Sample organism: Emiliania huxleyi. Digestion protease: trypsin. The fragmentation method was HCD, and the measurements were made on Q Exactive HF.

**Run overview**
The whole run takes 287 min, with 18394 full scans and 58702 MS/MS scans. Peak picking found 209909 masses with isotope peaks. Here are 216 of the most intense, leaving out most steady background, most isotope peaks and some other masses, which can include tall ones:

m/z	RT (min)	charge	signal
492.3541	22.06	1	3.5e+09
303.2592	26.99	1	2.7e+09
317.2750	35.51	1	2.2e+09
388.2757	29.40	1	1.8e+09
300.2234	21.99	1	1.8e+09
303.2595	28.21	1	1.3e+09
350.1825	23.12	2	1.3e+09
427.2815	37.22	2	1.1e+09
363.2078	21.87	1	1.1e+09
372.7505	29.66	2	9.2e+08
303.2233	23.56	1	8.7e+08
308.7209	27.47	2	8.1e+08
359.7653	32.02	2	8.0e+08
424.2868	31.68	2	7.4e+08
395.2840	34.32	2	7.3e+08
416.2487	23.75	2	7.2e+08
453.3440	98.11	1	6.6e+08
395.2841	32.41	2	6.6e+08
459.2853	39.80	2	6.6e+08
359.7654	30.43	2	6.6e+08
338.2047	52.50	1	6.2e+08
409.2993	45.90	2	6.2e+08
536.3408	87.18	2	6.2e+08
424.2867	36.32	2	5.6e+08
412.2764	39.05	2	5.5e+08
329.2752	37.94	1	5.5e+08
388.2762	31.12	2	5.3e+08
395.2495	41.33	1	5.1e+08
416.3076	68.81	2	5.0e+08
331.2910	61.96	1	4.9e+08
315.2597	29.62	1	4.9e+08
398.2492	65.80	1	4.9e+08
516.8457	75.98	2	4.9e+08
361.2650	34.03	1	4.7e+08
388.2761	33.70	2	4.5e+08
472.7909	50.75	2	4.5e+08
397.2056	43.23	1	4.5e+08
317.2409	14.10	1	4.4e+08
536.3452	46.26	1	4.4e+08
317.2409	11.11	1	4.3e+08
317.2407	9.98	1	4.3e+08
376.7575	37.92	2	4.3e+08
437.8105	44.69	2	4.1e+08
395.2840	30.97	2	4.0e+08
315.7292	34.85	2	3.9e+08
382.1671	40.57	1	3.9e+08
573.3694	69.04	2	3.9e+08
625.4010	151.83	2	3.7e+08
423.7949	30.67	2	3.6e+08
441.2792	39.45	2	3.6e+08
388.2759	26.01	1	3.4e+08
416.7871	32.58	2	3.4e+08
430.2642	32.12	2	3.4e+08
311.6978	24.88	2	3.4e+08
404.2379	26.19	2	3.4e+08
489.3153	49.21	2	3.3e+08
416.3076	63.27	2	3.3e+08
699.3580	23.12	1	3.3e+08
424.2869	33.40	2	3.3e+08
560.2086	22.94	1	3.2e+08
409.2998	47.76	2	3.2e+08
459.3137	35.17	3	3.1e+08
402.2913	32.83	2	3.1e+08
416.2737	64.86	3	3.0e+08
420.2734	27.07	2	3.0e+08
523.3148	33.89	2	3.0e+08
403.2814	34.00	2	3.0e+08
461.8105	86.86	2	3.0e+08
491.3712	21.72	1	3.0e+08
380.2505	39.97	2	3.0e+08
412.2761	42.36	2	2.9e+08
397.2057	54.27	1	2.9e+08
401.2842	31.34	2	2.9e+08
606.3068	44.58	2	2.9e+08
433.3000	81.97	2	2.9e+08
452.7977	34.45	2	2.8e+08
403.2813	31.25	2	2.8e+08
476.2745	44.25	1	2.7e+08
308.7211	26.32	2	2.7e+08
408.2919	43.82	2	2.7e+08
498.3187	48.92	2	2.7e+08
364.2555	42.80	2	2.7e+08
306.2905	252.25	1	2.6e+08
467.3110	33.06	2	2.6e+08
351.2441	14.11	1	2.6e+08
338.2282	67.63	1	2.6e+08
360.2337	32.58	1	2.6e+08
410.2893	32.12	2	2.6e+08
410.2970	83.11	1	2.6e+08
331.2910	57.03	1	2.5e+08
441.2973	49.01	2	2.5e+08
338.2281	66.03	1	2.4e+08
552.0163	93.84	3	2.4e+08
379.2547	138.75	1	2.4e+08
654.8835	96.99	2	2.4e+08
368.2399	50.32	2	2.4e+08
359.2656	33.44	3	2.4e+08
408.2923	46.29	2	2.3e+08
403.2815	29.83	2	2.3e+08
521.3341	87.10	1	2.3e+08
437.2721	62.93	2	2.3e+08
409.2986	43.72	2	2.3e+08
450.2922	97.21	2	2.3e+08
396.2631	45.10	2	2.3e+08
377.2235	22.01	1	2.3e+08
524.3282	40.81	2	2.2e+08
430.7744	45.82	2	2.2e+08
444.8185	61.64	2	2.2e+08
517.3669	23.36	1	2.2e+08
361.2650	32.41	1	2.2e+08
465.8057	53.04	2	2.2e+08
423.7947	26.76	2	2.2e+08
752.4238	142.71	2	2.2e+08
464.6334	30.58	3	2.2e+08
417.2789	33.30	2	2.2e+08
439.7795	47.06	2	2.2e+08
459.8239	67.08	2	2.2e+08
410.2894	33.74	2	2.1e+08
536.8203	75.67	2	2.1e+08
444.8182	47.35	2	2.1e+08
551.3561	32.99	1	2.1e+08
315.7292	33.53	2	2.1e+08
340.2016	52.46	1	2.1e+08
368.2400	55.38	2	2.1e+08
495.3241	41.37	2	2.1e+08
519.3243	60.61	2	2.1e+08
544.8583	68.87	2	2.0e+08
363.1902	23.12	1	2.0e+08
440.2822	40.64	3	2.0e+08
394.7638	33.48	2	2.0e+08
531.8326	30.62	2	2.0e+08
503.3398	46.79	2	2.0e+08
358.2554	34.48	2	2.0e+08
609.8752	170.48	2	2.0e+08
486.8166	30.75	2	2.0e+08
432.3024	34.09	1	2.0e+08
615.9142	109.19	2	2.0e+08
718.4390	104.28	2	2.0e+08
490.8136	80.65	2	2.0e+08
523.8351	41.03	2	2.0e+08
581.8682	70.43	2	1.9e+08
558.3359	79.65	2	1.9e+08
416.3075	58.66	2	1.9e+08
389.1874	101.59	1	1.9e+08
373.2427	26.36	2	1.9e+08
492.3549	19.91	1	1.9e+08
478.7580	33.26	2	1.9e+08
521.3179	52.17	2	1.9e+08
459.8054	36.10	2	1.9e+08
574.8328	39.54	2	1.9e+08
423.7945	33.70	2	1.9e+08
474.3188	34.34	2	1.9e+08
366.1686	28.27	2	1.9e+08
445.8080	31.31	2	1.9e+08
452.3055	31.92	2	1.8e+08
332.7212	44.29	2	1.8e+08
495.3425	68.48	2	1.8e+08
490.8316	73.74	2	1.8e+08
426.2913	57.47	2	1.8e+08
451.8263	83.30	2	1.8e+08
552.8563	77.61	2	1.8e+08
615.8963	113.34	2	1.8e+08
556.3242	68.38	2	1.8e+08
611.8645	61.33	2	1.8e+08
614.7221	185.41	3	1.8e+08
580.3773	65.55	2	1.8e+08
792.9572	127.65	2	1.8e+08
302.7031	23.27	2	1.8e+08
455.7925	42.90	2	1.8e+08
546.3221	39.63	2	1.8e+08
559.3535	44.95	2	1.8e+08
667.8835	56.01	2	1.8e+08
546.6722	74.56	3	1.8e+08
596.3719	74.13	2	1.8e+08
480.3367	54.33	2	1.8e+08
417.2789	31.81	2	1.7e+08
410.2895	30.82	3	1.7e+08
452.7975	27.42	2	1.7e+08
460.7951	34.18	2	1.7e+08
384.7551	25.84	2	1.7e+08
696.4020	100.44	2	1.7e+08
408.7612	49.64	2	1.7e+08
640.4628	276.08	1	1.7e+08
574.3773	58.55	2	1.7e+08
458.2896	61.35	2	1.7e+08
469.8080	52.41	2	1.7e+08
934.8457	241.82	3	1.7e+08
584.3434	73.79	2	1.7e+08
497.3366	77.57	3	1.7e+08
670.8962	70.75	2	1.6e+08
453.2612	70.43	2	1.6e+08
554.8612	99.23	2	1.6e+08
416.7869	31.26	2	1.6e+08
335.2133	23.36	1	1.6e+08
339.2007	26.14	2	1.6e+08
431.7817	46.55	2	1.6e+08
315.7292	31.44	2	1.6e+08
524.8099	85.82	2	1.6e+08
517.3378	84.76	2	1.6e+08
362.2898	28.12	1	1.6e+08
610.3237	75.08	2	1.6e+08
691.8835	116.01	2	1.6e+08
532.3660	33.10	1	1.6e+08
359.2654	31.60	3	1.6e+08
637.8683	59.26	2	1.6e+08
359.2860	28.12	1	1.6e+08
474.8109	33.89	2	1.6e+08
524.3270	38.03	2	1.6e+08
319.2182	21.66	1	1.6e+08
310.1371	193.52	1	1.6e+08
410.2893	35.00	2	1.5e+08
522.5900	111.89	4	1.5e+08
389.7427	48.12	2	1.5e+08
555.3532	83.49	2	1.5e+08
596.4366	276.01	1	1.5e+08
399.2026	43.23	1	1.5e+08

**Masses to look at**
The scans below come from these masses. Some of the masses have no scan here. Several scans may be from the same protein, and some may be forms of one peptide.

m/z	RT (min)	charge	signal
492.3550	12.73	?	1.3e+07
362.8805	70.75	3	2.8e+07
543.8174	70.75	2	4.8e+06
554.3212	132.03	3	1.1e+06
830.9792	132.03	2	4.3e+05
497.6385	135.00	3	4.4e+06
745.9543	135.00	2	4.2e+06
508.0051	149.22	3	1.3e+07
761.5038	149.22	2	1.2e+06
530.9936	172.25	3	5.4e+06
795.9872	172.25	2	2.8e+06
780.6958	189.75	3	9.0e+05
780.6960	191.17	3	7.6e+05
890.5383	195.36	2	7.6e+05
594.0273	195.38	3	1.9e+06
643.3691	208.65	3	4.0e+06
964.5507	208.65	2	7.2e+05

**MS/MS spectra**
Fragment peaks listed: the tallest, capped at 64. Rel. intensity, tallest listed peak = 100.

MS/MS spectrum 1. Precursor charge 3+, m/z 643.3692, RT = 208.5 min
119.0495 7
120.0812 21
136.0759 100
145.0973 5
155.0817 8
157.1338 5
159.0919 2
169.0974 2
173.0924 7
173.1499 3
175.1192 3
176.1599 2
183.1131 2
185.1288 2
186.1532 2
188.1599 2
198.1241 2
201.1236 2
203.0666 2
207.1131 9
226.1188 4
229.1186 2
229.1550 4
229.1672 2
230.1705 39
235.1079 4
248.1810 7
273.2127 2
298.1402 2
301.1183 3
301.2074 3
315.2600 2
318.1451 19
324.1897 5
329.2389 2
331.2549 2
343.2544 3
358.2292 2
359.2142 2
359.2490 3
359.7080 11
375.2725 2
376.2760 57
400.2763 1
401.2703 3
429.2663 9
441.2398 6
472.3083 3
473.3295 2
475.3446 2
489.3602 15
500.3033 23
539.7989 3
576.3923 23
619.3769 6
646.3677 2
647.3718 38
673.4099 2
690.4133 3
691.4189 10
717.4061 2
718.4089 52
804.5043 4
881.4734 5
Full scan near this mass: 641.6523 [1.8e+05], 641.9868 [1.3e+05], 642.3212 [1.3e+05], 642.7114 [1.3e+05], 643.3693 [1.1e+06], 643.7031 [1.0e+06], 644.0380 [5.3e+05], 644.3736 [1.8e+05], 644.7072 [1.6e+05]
Peak annotations:
  376.2760 y1
  489.3602 y2
  576.3923 y3
  691.4189 y4
  804.5043 y5
  301.2074 b1
  358.2292 b2
  429.2663 b3
  500.3033 b4
  647.3718 b5
  718.4089 b6
  881.4734 b7
  359.2490 y1-NH3
  673.4099 y4-H2O
  273.2127 a1
  401.2703 a3
  472.3083 a4
  619.3769 a5
  690.4133 a6
  145.0973 internal-AT-CO
  155.0817 internal-AT-H2O
  157.1338 internal-AL-CO
  173.0924 internal-AT
  183.1131 internal-SL-H2O
  185.1288 internal-AL
  201.1236 internal-SL
  203.0666 internal-DS
  207.1131 internal-AY-CO
  229.1186 internal-LD
  235.1079 internal-AY
  120.0812 F immonium
  136.0759 Y immonium
  230.1705 tag ion
Candidate: [+229.1629]-AGAAFAYATALDSLK[+229.1629] 99%
Source protein: MAPEG family protein (EHUX00137_LOCUS33290, A0A6V2UD34)

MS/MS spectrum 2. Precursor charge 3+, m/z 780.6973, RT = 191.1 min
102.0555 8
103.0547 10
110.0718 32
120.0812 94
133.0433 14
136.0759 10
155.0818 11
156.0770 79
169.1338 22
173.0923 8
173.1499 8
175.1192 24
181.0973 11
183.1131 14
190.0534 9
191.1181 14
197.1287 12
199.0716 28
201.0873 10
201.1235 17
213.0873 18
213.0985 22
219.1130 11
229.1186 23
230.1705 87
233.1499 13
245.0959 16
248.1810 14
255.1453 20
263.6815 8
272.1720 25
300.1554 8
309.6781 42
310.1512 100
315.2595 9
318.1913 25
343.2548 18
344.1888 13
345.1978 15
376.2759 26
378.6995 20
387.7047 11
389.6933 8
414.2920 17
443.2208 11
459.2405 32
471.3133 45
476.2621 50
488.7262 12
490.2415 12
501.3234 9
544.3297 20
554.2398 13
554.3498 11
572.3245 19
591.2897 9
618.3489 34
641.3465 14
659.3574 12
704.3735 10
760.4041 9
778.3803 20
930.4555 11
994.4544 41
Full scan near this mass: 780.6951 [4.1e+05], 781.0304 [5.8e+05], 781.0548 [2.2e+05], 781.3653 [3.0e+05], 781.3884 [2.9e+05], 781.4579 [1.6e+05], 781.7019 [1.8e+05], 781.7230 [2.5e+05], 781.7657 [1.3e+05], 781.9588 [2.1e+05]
Peak annotations:
  156.0770 y1
  213.0985 y2
  310.1512 y3
  554.2398 y5
  343.2548 b1
  414.2920 b2
  471.3133 b3
  618.3489 b4
  778.3803 b5
  994.4544 b7
  490.2415 y5-CH4SO
  554.3498 b4-CH4SO
  930.4555 b7-CH4SO
  315.2595 a1
  300.1554 internal-VEA
  102.0555 E immonium
  110.0718 H immonium
  120.0812 F immonium
  133.0433 C(cam) immonium
  230.1705 tag ion
Candidate: [+229.1629]-LAGM[+15.9949]C[+57.0215]SEVEAFAGAFPM[+15.9949]PGH 99%
Source protein: Serine hydroxymethyltransferase (EMIHUDRAFT_433725, R1DPF5)

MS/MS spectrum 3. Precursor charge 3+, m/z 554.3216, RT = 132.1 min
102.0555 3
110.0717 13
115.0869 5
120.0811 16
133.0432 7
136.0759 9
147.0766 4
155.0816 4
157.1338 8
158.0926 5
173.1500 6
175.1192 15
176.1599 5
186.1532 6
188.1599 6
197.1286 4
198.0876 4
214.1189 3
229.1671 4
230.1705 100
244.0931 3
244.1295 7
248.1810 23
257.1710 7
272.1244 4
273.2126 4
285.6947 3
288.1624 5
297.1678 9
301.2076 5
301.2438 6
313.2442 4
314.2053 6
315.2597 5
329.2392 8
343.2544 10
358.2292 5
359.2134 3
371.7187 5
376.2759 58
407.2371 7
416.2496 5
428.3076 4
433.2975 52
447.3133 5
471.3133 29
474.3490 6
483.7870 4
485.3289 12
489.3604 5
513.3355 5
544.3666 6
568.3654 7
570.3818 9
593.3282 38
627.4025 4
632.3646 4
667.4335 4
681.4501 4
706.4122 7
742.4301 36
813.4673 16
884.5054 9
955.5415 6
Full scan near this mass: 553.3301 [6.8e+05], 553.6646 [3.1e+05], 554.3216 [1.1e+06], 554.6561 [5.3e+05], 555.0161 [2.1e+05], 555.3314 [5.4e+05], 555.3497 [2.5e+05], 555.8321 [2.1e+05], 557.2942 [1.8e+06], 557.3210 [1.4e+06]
Peak annotations:
  376.2759 y1
  433.2975 y2
  593.3282 y3
  297.1678 y3 2+
  706.4122 y4
  343.2544 b1
  471.3133 b2
  570.3818 b3
  627.4025 b4
  742.4301 b5
  813.4673 b6
  884.5054 b7
  955.5415 b8
  315.2597 a1
  214.1189 internal-AAA
  244.0931 internal-GDA
  272.1244 internal-VGD
  133.0432 C(cam) immonium
  230.1705 tag ion
Candidate: [+229.1629]-LQVGDAAAIC[+57.0215]GK[+229.1629] 99%
Source protein: Uncharacterized protein (EHUX00137_LOCUS3280, A0A7S3RJB9)

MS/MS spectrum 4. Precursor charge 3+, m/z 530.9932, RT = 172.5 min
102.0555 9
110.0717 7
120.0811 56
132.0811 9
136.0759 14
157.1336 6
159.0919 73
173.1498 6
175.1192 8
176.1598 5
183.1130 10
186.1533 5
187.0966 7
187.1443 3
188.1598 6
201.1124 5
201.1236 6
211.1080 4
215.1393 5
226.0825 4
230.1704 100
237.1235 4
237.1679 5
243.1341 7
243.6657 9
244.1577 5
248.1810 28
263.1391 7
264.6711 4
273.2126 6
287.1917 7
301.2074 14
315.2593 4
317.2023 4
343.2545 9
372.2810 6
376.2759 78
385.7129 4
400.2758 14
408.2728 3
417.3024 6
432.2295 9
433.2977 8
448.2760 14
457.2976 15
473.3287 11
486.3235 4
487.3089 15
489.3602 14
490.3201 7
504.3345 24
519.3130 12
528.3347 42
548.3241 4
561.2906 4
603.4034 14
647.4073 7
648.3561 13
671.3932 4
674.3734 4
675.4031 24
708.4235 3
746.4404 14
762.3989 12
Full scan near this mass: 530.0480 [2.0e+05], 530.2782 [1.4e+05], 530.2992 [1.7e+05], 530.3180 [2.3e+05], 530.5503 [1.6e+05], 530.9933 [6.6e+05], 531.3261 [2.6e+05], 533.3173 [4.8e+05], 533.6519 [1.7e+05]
Peak annotations:
  376.2759 y1
  504.3345 y2
  603.4034 y3
  287.1917 b1
  400.2758 b2
  528.3347 b3
  675.4031 b4
  746.4404 b5
  486.3235 y2-H2O
  487.3089 y2-NH3
  244.1577 y2-NH3 2+
  372.2810 a2
  647.4073 a4
  102.0555 E immonium
  120.0811 F immonium
  230.1704 tag ion
Candidate: [+229.1629]-GIQFALEVQK[+229.1629] 99%
Source protein: Serine hydroxymethyltransferase (EMIHUDRAFT_433725, R1DPF5)

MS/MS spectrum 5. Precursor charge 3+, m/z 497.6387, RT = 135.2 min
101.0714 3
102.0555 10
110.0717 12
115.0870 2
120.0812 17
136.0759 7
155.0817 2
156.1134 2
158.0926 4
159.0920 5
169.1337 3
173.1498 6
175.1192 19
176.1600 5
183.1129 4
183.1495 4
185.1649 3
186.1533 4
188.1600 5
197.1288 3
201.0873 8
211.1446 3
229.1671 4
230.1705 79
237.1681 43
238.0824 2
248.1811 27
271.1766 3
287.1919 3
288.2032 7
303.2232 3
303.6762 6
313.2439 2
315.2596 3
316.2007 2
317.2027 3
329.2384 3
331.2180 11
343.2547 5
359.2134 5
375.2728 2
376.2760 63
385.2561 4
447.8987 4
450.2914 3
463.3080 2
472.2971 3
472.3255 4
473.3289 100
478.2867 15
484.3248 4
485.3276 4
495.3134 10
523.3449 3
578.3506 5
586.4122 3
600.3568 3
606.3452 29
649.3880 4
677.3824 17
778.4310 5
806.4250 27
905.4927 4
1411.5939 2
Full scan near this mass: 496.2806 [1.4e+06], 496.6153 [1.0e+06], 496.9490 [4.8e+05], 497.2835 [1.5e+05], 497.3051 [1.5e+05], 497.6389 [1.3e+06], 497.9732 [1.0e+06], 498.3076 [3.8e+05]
Peak annotations:
  376.2760 y1
  473.3289 y2
  237.1681 y2 2+
  586.4122 y3
  331.2180 b1
  478.2867 b2
  606.3452 b3
  677.3824 b4
  806.4250 b5
  905.4927 b6
  303.2232 a1
  450.2914 a2
  578.3506 a3
  649.3880 a4
  778.4310 a5
  183.1495 internal-LP-CO
  201.0873 internal-AE
  211.1446 internal-LP
  101.0714 Q immonium
  102.0555 E immonium
  120.0812 F immonium
  230.1705 tag ion
Candidate: [+229.1629]-TFQAEVLPK[+229.1629] 99%
Source protein: MAPEG family protein (EHUX00137_LOCUS33290, A0A6V2UD34)

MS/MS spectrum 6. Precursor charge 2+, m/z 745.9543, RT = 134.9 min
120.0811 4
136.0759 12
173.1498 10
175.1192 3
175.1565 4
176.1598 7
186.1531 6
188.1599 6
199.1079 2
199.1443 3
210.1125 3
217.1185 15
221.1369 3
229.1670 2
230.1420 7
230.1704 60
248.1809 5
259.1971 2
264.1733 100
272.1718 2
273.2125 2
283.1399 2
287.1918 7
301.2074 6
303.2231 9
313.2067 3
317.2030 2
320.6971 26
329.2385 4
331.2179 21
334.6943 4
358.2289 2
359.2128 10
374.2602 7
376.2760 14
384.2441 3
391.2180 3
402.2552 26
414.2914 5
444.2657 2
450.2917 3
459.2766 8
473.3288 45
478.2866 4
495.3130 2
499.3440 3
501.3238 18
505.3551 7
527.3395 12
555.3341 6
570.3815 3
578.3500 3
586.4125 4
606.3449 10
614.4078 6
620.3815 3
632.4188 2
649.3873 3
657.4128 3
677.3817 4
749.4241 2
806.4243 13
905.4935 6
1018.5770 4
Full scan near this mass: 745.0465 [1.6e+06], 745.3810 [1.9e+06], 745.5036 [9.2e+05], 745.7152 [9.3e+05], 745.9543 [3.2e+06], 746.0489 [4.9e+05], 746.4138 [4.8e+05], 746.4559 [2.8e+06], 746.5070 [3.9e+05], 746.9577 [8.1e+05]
The same neutral mass as scan 5, at another charge and at about the same time. Shared peaks include that scan's b2, b3, b4, b5, b6, y1, y2 and y3.
Peak annotations:
  376.2760 y1
  473.3288 y2
  586.4125 y3
  331.2179 b1
  478.2866 b2
  606.3449 b3
  677.3817 b4
  806.4243 b5
  905.4935 b6
  1018.5770 b7
  303.2231 a1
  450.2917 a2
  578.3500 a3
  649.3873 a4
  120.0811 F immonium
  230.1704 tag ion
Candidate: [+229.1629]-TFQAEVLPK[+229.1629] 99%
Source protein: MAPEG family protein (EHUX00137_LOCUS33290, A0A6V2UD34)

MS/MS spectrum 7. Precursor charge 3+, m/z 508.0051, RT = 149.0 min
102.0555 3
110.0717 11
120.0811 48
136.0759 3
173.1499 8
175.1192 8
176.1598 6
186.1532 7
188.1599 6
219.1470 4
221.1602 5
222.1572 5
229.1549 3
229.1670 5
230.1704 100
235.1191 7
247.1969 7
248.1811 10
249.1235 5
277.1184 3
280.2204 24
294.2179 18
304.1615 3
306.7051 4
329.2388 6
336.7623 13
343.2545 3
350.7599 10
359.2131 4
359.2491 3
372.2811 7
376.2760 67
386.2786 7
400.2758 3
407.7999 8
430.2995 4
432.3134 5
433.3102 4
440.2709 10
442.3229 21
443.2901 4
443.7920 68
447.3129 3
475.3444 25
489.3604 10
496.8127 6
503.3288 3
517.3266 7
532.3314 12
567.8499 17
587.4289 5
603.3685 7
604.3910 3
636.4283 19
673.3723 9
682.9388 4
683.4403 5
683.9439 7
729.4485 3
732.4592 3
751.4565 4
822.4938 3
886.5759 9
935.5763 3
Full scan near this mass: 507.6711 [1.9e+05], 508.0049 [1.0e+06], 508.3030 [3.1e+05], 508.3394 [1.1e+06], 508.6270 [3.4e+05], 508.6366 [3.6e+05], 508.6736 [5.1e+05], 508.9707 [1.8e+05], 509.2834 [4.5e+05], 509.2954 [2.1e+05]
Peak annotations:
  376.2760 y1
  489.3604 y2
  636.4283 y3
  751.4565 y4
  822.4938 y5
  935.5763 y6
  587.4289 b1
  294.2179 b1 2+
  350.7599 b2 2+
  386.2786 b3 2+
  886.5759 b4
  443.7920 b4 2+
  517.3266 b5 2+
  359.2491 y1-NH3
  120.0811 F immonium
  230.1704 tag ion
Candidate: [+229.1629]-K[+229.1629]LADFLK[+229.1629] 99%
Source protein: Serine hydroxymethyltransferase (EMIHUDRAFT_433725, R1DPF5)

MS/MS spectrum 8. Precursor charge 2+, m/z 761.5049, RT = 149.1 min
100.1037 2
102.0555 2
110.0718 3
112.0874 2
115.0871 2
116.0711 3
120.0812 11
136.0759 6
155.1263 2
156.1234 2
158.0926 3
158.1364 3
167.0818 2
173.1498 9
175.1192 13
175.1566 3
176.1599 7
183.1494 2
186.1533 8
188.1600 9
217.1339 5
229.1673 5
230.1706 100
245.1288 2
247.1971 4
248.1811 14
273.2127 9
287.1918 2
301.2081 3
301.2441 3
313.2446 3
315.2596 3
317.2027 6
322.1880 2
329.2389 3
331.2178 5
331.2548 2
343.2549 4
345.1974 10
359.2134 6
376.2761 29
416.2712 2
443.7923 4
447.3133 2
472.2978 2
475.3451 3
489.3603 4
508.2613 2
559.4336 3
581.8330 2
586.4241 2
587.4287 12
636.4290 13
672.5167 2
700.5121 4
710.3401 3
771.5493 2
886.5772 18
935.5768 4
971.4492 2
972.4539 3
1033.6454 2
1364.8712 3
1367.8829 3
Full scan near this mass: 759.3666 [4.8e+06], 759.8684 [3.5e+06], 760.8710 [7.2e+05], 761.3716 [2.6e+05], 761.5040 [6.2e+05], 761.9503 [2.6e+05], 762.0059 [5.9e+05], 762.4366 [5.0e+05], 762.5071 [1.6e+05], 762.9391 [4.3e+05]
Same neutral mass as scan 7, in a different charge state and at about the same time. The peaks in common include that scan's b1, b4, b4 2+, y1, y2, y3 and y6.
Peak annotations:
  376.2761 y1
  489.3603 y2
  636.4290 y3
  935.5768 y6
  587.4287 b1
  700.5121 b2
  771.5493 b3
  886.5772 b4
  443.7923 b4 2+
  1033.6454 b5
  559.4336 a1
  672.5167 a2
  120.0812 F immonium
  230.1706 tag ion
Candidate: [+229.1629]-K[+229.1629]LADFLK[+229.1629] 99%
Source protein: Serine hydroxymethyltransferase (EMIHUDRAFT_433725, R1DPF5)

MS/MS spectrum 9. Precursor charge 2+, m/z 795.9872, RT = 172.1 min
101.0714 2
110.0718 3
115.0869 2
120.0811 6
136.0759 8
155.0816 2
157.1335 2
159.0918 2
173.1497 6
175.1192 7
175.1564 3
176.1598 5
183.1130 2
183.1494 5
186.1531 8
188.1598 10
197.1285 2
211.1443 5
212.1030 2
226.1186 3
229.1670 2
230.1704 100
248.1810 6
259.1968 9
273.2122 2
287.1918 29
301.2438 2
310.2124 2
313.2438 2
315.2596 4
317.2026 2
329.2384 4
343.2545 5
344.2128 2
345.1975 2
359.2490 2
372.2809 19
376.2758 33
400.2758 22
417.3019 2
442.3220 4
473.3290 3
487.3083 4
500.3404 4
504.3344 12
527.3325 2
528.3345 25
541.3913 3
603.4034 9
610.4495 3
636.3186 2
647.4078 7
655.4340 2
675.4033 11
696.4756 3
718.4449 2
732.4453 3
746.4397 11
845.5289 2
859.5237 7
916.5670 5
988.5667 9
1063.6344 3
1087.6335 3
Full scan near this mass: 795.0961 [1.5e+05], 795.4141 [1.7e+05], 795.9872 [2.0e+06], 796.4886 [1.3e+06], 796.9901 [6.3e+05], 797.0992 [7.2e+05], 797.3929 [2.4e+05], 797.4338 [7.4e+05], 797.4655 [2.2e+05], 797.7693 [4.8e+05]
Same neutral mass as scan 4, in a different charge state and at about the same time. Shared peaks include that scan's b1, b2, b3, b4, b5, y1, y2 and y3.
Peak annotations:
  376.2758 y1
  504.3344 y2
  603.4034 y3
  732.4453 y4
  845.5289 y5
  916.5670 y6
  1063.6344 y7
  287.1918 b1
  400.2758 b2
  528.3345 b3
  675.4033 b4
  746.4397 b5
  859.5237 b6
  988.5667 b7
  1087.6335 b8
  359.2490 y1-NH3
  487.3083 y2-NH3
  259.1968 a1
  372.2809 a2
  500.3404 a3
  647.4078 a4
  718.4449 a5
  101.0714 Q immonium
  120.0811 F immonium
  230.1704 tag ion
Candidate: [+229.1629]-GIQFALEVQK[+229.1629] 99%
Source protein: Serine hydroxymethyltransferase (EMIHUDRAFT_433725, R1DPF5)

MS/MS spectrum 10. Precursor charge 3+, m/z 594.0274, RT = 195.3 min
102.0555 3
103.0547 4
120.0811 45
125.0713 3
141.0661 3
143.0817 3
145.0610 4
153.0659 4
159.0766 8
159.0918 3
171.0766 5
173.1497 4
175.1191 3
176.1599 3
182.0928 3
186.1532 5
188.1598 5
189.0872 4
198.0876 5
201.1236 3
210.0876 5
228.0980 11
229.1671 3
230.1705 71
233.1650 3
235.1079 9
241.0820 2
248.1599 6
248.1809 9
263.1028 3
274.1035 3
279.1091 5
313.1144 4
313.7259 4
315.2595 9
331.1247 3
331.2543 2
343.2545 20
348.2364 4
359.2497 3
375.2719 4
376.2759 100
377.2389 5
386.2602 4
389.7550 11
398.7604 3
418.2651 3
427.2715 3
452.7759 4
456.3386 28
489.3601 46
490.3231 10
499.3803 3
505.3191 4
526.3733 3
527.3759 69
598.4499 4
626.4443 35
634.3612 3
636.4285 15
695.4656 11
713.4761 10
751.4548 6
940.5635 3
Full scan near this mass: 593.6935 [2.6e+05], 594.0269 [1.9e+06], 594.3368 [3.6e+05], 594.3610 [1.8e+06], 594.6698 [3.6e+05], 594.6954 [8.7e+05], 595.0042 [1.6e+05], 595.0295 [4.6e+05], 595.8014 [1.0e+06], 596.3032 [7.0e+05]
Peak annotations:
  376.2759 y1
  489.3601 y2
  636.4285 y3
  751.4548 y4
  343.2545 b1
  456.3386 b2
  527.3759 b3
  626.4443 b4
  713.4761 b5
  359.2497 y1-NH3
  695.4656 b5-H2O
  940.5635 b8-H2O
  315.2595 a1
  499.3803 a3
  598.4499 a4
  141.0661 internal-TG-H2O
  145.0610 internal-GS
  159.0766 internal-TG
  171.0766 internal-ST-H2O
  189.0872 internal-ST
  235.1079 internal-DF-CO
  263.1028 internal-DF
  274.1035 internal-SAD
  331.1247 internal-GSAD
  120.0811 F immonium
  230.1705 tag ion
Candidate: [+229.1629]-ILAVSTGSADFLK[+229.1629] 99%
Source protein: Uncharacterized protein (EHUX00137_LOCUS3280, A0A7S3RJB9)

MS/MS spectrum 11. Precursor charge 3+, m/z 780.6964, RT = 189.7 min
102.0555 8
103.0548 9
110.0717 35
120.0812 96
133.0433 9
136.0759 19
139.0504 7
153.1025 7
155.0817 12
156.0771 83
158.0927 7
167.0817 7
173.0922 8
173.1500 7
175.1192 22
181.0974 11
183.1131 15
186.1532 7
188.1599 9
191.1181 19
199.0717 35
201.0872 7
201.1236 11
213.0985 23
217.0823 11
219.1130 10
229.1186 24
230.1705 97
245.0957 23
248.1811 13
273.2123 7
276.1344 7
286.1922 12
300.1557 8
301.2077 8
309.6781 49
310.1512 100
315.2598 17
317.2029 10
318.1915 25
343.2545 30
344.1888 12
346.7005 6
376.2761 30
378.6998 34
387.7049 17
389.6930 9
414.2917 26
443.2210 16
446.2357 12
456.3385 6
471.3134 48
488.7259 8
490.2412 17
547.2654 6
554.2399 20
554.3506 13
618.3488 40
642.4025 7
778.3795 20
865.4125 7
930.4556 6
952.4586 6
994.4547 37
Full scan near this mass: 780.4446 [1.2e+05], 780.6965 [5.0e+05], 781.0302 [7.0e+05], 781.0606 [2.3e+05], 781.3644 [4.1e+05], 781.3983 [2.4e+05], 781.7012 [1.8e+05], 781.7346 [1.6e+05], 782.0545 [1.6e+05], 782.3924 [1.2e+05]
Same precursor as scan 2. Recurring here: scan 2's b3, b4, b5, b7, y1, y2, y3 and y5.
Peak annotations:
  156.0771 y1
  213.0985 y2
  310.1512 y3
  554.2399 y5
  343.2545 b1
  414.2917 b2
  471.3134 b3
  618.3488 b4
  778.3795 b5
  865.4125 b6
  994.4547 b7
  490.2412 y5-CH4SO
  554.3506 b4-CH4SO
  930.4556 b7-CH4SO
  315.2598 a1
  155.0817 internal-PG
  173.0922 internal-EA-CO
  191.1181 internal-AF-CO
  199.0717 internal-SE-H2O
  201.0872 internal-EA
  201.1236 internal-EV-CO
  217.0823 internal-SE
  219.1130 internal-AF
  229.1186 internal-EV
  245.0957 internal-PM[+15.9949]
  276.1344 internal-FAG
  300.1557 internal-VEA
  102.0555 E immonium
  110.0717 H immonium
  120.0812 F immonium
  133.0433 C(cam) immonium
  230.1705 tag ion
Candidate: [+229.1629]-LAGM[+15.9949]C[+57.0215]SEVEAFAGAFPM[+15.9949]PGH 99%
Source protein: Serine hydroxymethyltransferase (EMIHUDRAFT_433725, R1DPF5)

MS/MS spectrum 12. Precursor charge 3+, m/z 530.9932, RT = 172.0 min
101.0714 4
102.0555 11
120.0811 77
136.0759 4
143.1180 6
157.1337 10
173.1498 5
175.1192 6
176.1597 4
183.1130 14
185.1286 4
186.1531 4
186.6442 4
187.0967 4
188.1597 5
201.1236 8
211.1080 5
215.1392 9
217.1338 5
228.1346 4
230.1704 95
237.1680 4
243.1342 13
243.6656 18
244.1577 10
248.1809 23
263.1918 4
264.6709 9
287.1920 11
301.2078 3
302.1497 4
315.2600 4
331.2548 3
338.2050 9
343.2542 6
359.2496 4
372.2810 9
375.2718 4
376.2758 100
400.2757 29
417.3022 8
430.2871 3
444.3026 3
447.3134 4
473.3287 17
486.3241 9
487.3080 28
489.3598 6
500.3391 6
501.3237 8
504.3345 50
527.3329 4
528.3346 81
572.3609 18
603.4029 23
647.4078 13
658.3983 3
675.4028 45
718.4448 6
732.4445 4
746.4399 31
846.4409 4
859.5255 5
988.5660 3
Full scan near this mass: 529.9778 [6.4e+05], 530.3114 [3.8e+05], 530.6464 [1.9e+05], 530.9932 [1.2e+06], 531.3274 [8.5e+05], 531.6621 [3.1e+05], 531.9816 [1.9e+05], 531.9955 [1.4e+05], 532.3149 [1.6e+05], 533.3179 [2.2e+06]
The same precursor as scan 4. The peaks in common include scan 4's b1, b2, b3, b4, b5, y1, y2 and y3.
Peak annotations:
  376.2758 y1
  504.3345 y2
  603.4029 y3
  732.4445 y4
  287.1920 b1
  400.2757 b2
  528.3346 b3
  675.4028 b4
  746.4399 b5
  859.5255 b6
  988.5660 b7
  359.2496 y1-NH3
  486.3241 y2-H2O
  487.3080 y2-NH3
  244.1577 y2-NH3 2+
  372.2810 a2
  500.3391 a3
  647.4078 a4
  718.4448 a5
  157.1337 internal-AL-CO
  185.1286 internal-AL
  215.1392 internal-LE-CO
  228.1346 internal-VQ
  243.1342 internal-LE
  101.0714 Q immonium
  102.0555 E immonium
  120.0811 F immonium
  230.1704 tag ion
Candidate: [+229.1629]-GIQFALEVQK[+229.1629] 99%
Source protein: Serine hydroxymethyltransferase (EMIHUDRAFT_433725, R1DPF5)

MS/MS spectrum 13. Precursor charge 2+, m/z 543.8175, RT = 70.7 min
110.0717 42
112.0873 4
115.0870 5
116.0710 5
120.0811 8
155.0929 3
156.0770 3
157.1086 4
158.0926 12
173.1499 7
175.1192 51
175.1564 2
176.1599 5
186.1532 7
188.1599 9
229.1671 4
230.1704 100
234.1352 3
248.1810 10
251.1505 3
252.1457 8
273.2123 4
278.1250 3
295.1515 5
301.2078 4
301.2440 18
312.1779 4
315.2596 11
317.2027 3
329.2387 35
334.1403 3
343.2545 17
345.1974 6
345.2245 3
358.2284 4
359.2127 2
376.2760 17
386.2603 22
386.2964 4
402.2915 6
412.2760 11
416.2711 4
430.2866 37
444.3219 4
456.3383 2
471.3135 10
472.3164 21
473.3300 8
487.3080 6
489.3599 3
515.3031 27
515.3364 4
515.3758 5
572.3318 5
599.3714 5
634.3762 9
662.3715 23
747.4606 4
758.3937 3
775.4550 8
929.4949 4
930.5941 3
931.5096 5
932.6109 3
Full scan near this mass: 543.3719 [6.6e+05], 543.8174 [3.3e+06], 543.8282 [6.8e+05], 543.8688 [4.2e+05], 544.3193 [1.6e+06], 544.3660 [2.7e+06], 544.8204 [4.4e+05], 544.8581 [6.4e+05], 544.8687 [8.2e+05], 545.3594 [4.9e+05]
Peak annotations:
  175.1192 y1
  312.1779 y2
  572.3318 y4
  758.3937 y6
  329.2387 b1
  386.2603 b2
  515.3031 b3
  662.3715 b4
  775.4550 b5
  157.1086 y1-H2O
  158.0926 y1-NH3
  295.1515 y2-NH3
  301.2440 a1
  487.3080 a3
  634.3762 a4
  747.4606 a5
  334.1403 internal-GEF
  110.0717 H immonium
  112.0873 R-NH3 immonium
  120.0811 F immonium
  230.1704 tag ion
Candidate: [+229.1629]-VGEFLHR 98%
Source protein: Serine hydroxymethyltransferase (EMIHUDRAFT_433725, R1DPF5)

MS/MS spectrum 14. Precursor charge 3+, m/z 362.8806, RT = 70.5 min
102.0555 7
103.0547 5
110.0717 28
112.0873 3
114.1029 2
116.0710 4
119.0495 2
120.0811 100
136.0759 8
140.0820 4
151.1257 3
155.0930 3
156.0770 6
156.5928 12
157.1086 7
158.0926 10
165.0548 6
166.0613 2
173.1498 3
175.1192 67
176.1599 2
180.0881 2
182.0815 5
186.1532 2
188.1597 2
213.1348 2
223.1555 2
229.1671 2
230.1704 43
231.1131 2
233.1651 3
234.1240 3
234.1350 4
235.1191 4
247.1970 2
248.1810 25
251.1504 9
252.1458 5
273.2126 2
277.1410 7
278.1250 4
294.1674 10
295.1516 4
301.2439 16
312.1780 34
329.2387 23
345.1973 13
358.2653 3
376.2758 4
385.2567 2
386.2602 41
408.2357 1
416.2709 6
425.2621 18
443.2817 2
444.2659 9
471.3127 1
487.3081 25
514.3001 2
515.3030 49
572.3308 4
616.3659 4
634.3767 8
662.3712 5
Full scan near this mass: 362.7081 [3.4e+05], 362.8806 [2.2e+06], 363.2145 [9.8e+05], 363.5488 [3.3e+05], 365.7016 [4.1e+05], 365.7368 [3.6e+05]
The same neutral mass as scan 13, in a different charge state and at about the same time. The peaks in common include scan 13's b1, b2, b3, b4, y1, y2 and y4.
Peak annotations:
  175.1192 y1
  312.1780 y2
  156.5928 y2 2+
  425.2621 y3
  213.1348 y3 2+
  572.3308 y4
  329.2387 b1
  386.2602 b2
  515.3030 b3
  662.3712 b4
  157.1086 y1-H2O
  158.0926 y1-NH3
  294.1674 y2-H2O
  295.1516 y2-NH3
  408.2357 y3-NH3
  301.2439 a1
  358.2653 a2
  487.3081 a3
  634.3767 a4
  223.1555 internal-LH-CO
  251.1504 internal-LH
  102.0555 E immonium
  110.0717 H immonium
  112.0873 R-NH3 immonium
  120.0811 F immonium
  230.1704 tag ion
Candidate: [+229.1629]-VGEFLHR 99%
Source protein: Serine hydroxymethyltransferase (EMIHUDRAFT_433725, R1DPF5)

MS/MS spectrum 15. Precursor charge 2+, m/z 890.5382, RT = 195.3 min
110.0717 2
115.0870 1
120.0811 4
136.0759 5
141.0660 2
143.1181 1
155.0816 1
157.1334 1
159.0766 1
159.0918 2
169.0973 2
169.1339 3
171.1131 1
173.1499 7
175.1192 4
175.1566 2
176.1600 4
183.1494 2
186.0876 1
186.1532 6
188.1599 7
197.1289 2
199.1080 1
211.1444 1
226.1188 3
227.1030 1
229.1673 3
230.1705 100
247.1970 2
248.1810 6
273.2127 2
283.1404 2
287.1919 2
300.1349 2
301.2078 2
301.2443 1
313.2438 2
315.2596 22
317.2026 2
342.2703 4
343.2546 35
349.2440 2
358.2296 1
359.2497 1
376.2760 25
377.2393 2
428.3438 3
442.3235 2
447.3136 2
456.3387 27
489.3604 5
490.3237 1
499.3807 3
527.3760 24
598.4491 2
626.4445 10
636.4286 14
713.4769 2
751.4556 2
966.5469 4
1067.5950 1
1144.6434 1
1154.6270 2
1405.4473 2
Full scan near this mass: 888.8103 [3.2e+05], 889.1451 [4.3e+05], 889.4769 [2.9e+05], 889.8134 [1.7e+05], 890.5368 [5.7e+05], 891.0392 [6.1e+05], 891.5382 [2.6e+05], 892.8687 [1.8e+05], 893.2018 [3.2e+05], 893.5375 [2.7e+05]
Same neutral mass as scan 10, at another charge and at about the same time. The peaks in common include scan 10's b2, b3, b4, b5, y1, y2, y3 and y4.
Peak annotations:
  376.2760 y1
  489.3604 y2
  636.4286 y3
  751.4556 y4
  966.5469 y7
  1067.5950 y8
  1154.6270 y9
  343.2546 b1
  456.3387 b2
  527.3760 b3
  626.4445 b4
  713.4769 b5
  1144.6434 b10
  359.2497 y1-NH3
  315.2596 a1
  428.3438 a2
  499.3807 a3
  598.4491 a4
  141.0660 internal-TG-H2O
  143.1181 internal-AV-CO
  159.0766 internal-TG
  171.1131 internal-AV
  120.0811 F immonium
  230.1705 tag ion
Candidate: [+229.1629]-ILAVSTGSADFLK[+229.1629] 99%
Source protein: Uncharacterized protein (EHUX00137_LOCUS3280, A0A7S3RJB9)

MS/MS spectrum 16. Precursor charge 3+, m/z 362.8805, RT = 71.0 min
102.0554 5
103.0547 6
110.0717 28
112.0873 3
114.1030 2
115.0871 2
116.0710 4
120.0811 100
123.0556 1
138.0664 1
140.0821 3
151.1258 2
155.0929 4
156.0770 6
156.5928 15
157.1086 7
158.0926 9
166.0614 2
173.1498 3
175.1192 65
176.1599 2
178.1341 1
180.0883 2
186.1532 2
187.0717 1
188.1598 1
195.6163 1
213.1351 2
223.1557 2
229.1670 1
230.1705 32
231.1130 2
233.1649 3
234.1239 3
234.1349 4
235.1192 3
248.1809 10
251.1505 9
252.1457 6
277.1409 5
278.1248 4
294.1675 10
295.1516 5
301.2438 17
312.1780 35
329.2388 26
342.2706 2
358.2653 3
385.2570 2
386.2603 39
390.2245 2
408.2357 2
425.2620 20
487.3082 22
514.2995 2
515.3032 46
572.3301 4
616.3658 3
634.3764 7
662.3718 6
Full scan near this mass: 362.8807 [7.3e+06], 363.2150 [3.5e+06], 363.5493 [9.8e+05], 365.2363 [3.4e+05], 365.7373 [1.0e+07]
Same precursor as scan 14. Shared peaks include scan 14's b3, b4, y1, y2, y2 2+, y3, y3 2+ and y4.
Peak annotations:
  175.1192 y1
  312.1780 y2
  156.5928 y2 2+
  425.2620 y3
  213.1351 y3 2+
  572.3301 y4
  329.2388 b1
  386.2603 b2
  515.3032 b3
  662.3718 b4
  157.1086 y1-H2O
  158.0926 y1-NH3
  294.1675 y2-H2O
  295.1516 y2-NH3
  408.2357 y3-NH3
  301.2438 a1
  358.2653 a2
  487.3082 a3
  634.3764 a4
  187.0717 internal-GE
  223.1557 internal-LH-CO
  251.1505 internal-LH
  102.0554 E immonium
  110.0717 H immonium
  112.0873 R-NH3 immonium
  120.0811 F immonium
  230.1705 tag ion
Candidate: [+229.1629]-VGEFLHR 99%
Source protein: Serine hydroxymethyltransferase (EMIHUDRAFT_433725, R1DPF5)

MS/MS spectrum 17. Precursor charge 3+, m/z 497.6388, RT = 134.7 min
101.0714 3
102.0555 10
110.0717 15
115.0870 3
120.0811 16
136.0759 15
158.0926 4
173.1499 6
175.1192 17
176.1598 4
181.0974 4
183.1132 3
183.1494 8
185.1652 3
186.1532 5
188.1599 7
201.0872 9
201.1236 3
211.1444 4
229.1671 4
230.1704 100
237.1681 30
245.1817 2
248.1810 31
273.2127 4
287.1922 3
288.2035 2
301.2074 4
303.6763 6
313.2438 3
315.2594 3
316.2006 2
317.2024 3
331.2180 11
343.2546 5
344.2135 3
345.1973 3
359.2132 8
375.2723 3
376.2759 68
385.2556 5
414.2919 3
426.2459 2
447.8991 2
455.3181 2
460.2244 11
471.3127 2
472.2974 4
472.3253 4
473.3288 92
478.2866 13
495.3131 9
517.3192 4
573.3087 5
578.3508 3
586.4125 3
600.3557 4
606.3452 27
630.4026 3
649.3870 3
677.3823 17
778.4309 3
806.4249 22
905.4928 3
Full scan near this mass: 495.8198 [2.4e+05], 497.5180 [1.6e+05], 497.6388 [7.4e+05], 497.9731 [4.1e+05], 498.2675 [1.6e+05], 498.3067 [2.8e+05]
The same precursor as scan 5. Recurring here: scan 5's b3, b4, b5, b6, y1, y2, y2 2+ and y3.
Peak annotations:
  376.2759 y1
  473.3288 y2
  237.1681 y2 2+
  586.4125 y3
  331.2180 b1
  478.2866 b2
  606.3452 b3
  677.3823 b4
  806.4249 b5
  905.4928 b6
  455.3181 y2-H2O
  578.3508 a3
  649.3870 a4
  778.4309 a5
  183.1494 internal-LP-CO
  201.0872 internal-AE
  211.1444 internal-LP
  101.0714 Q immonium
  102.0555 E immonium
  120.0811 F immonium
  230.1704 tag ion
Candidate: [+229.1629]-TFQAEVLPK[+229.1629] 99%
Source protein: MAPEG family protein (EHUX00137_LOCUS33290, A0A6V2UD34)

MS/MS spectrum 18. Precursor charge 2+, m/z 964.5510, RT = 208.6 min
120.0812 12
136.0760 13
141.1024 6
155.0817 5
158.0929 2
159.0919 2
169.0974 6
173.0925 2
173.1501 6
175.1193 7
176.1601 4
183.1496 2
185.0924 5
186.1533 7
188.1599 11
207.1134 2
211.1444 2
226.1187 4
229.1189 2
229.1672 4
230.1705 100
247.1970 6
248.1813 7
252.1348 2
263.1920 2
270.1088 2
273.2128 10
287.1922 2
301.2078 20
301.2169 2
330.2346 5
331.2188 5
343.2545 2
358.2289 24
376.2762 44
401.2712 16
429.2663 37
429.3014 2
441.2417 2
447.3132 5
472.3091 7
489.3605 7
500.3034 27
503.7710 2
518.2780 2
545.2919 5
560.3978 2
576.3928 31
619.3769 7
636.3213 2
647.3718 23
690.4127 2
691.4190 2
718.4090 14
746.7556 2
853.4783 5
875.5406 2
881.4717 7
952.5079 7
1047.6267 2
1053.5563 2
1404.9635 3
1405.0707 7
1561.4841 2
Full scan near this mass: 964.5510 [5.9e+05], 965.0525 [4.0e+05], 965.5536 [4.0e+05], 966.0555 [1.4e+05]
Same neutral mass as scan 1, at another charge and at about the same time. Shared peaks include that scan's b4, b5, b6, b7, y1, y2, y3 and y4.
Peak annotations:
  376.2762 y1
  489.3605 y2
  576.3928 y3
  691.4190 y4
  875.5406 y6
  1047.6267 y8
  301.2078 b1
  358.2289 b2
  429.2663 b3
  500.3034 b4
  647.3718 b5
  718.4090 b6
  881.4717 b7
  952.5079 b8
  1053.5563 b9
  273.2128 a1
  330.2346 a2
  401.2712 a3
  472.3091 a4
  619.3769 a5
  690.4127 a6
  853.4783 a7
  155.0817 internal-AT-H2O
  173.0925 internal-AT
  229.1189 internal-LD
  120.0812 F immonium
  136.0760 Y immonium
  230.1705 tag ion
Candidate: [+229.1629]-AGAAFAYATALDSLK[+229.1629] 99%
Source protein: MAPEG family protein (EHUX00137_LOCUS33290, A0A6V2UD34)

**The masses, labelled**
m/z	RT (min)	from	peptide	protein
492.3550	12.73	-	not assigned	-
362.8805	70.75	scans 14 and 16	[+229.1629]-VGEFLHR	Serine hydroxymethyltransferase (R1DPF5)
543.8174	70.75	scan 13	[+229.1629]-VGEFLHR	Serine hydroxymethyltransferase (R1DPF5)
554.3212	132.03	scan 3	[+229.1629]-LQVGDAAAIC[+57.0215]GK[+229.1629]	Uncharacterized protein (A0A7S3RJB9)
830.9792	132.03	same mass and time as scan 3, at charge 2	[+229.1629]-LQVGDAAAIC[+57.0215]GK[+229.1629]	Uncharacterized protein (A0A7S3RJB9)
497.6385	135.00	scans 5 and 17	[+229.1629]-TFQAEVLPK[+229.1629]	MAPEG family protein (A0A6V2UD34)
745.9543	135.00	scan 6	[+229.1629]-TFQAEVLPK[+229.1629]	MAPEG family protein (A0A6V2UD34)
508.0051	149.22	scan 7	[+229.1629]-K[+229.1629]LADFLK[+229.1629]	Serine hydroxymethyltransferase (R1DPF5)
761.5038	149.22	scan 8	[+229.1629]-K[+229.1629]LADFLK[+229.1629]	Serine hydroxymethyltransferase (R1DPF5)
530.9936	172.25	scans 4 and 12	[+229.1629]-GIQFALEVQK[+229.1629]	Serine hydroxymethyltransferase (R1DPF5)
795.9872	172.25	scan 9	[+229.1629]-GIQFALEVQK[+229.1629]	Serine hydroxymethyltransferase (R1DPF5)
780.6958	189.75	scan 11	[+229.1629]-LAGM[+15.9949]C[+57.0215]SEVEAFAGAFPM[+15.9949]PGH	Serine hydroxymethyltransferase (R1DPF5)
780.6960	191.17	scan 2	[+229.1629]-LAGM[+15.9949]C[+57.0215]SEVEAFAGAFPM[+15.9949]PGH	Serine hydroxymethyltransferase (R1DPF5)
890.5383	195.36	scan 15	[+229.1629]-ILAVSTGSADFLK[+229.1629]	Uncharacterized protein (A0A7S3RJB9)
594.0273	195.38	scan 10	[+229.1629]-ILAVSTGSADFLK[+229.1629]	Uncharacterized protein (A0A7S3RJB9)
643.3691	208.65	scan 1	[+229.1629]-AGAAFAYATALDSLK[+229.1629]	MAPEG family protein (A0A6V2UD34)
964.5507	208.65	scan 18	[+229.1629]-AGAAFAYATALDSLK[+229.1629]	MAPEG family protein (A0A6V2UD34)

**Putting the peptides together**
- Scans 1, 5, 6, 17 and 18: 2 peptides of MAPEG family protein (EHUX00137_LOCUS33290, A0A6V2UD34). These scans cover residues 192-215 of its 221 residues.
- Scans 2, 4, 7, 8, 9, 11, 12, 13, 14 and 16: 4 peptides of Serine hydroxymethyltransferase (EMIHUDRAFT_433725, R1DPF5). These scans cover residues 401-417, 422-428 and 439-458 of its 458 residues.
- Scans 3, 10 and 15: 2 peptides of Uncharacterized protein (EHUX00137_LOCUS3280, A0A7S3RJB9). These scans cover residues 19-30 and 93-105 of its 150 residues.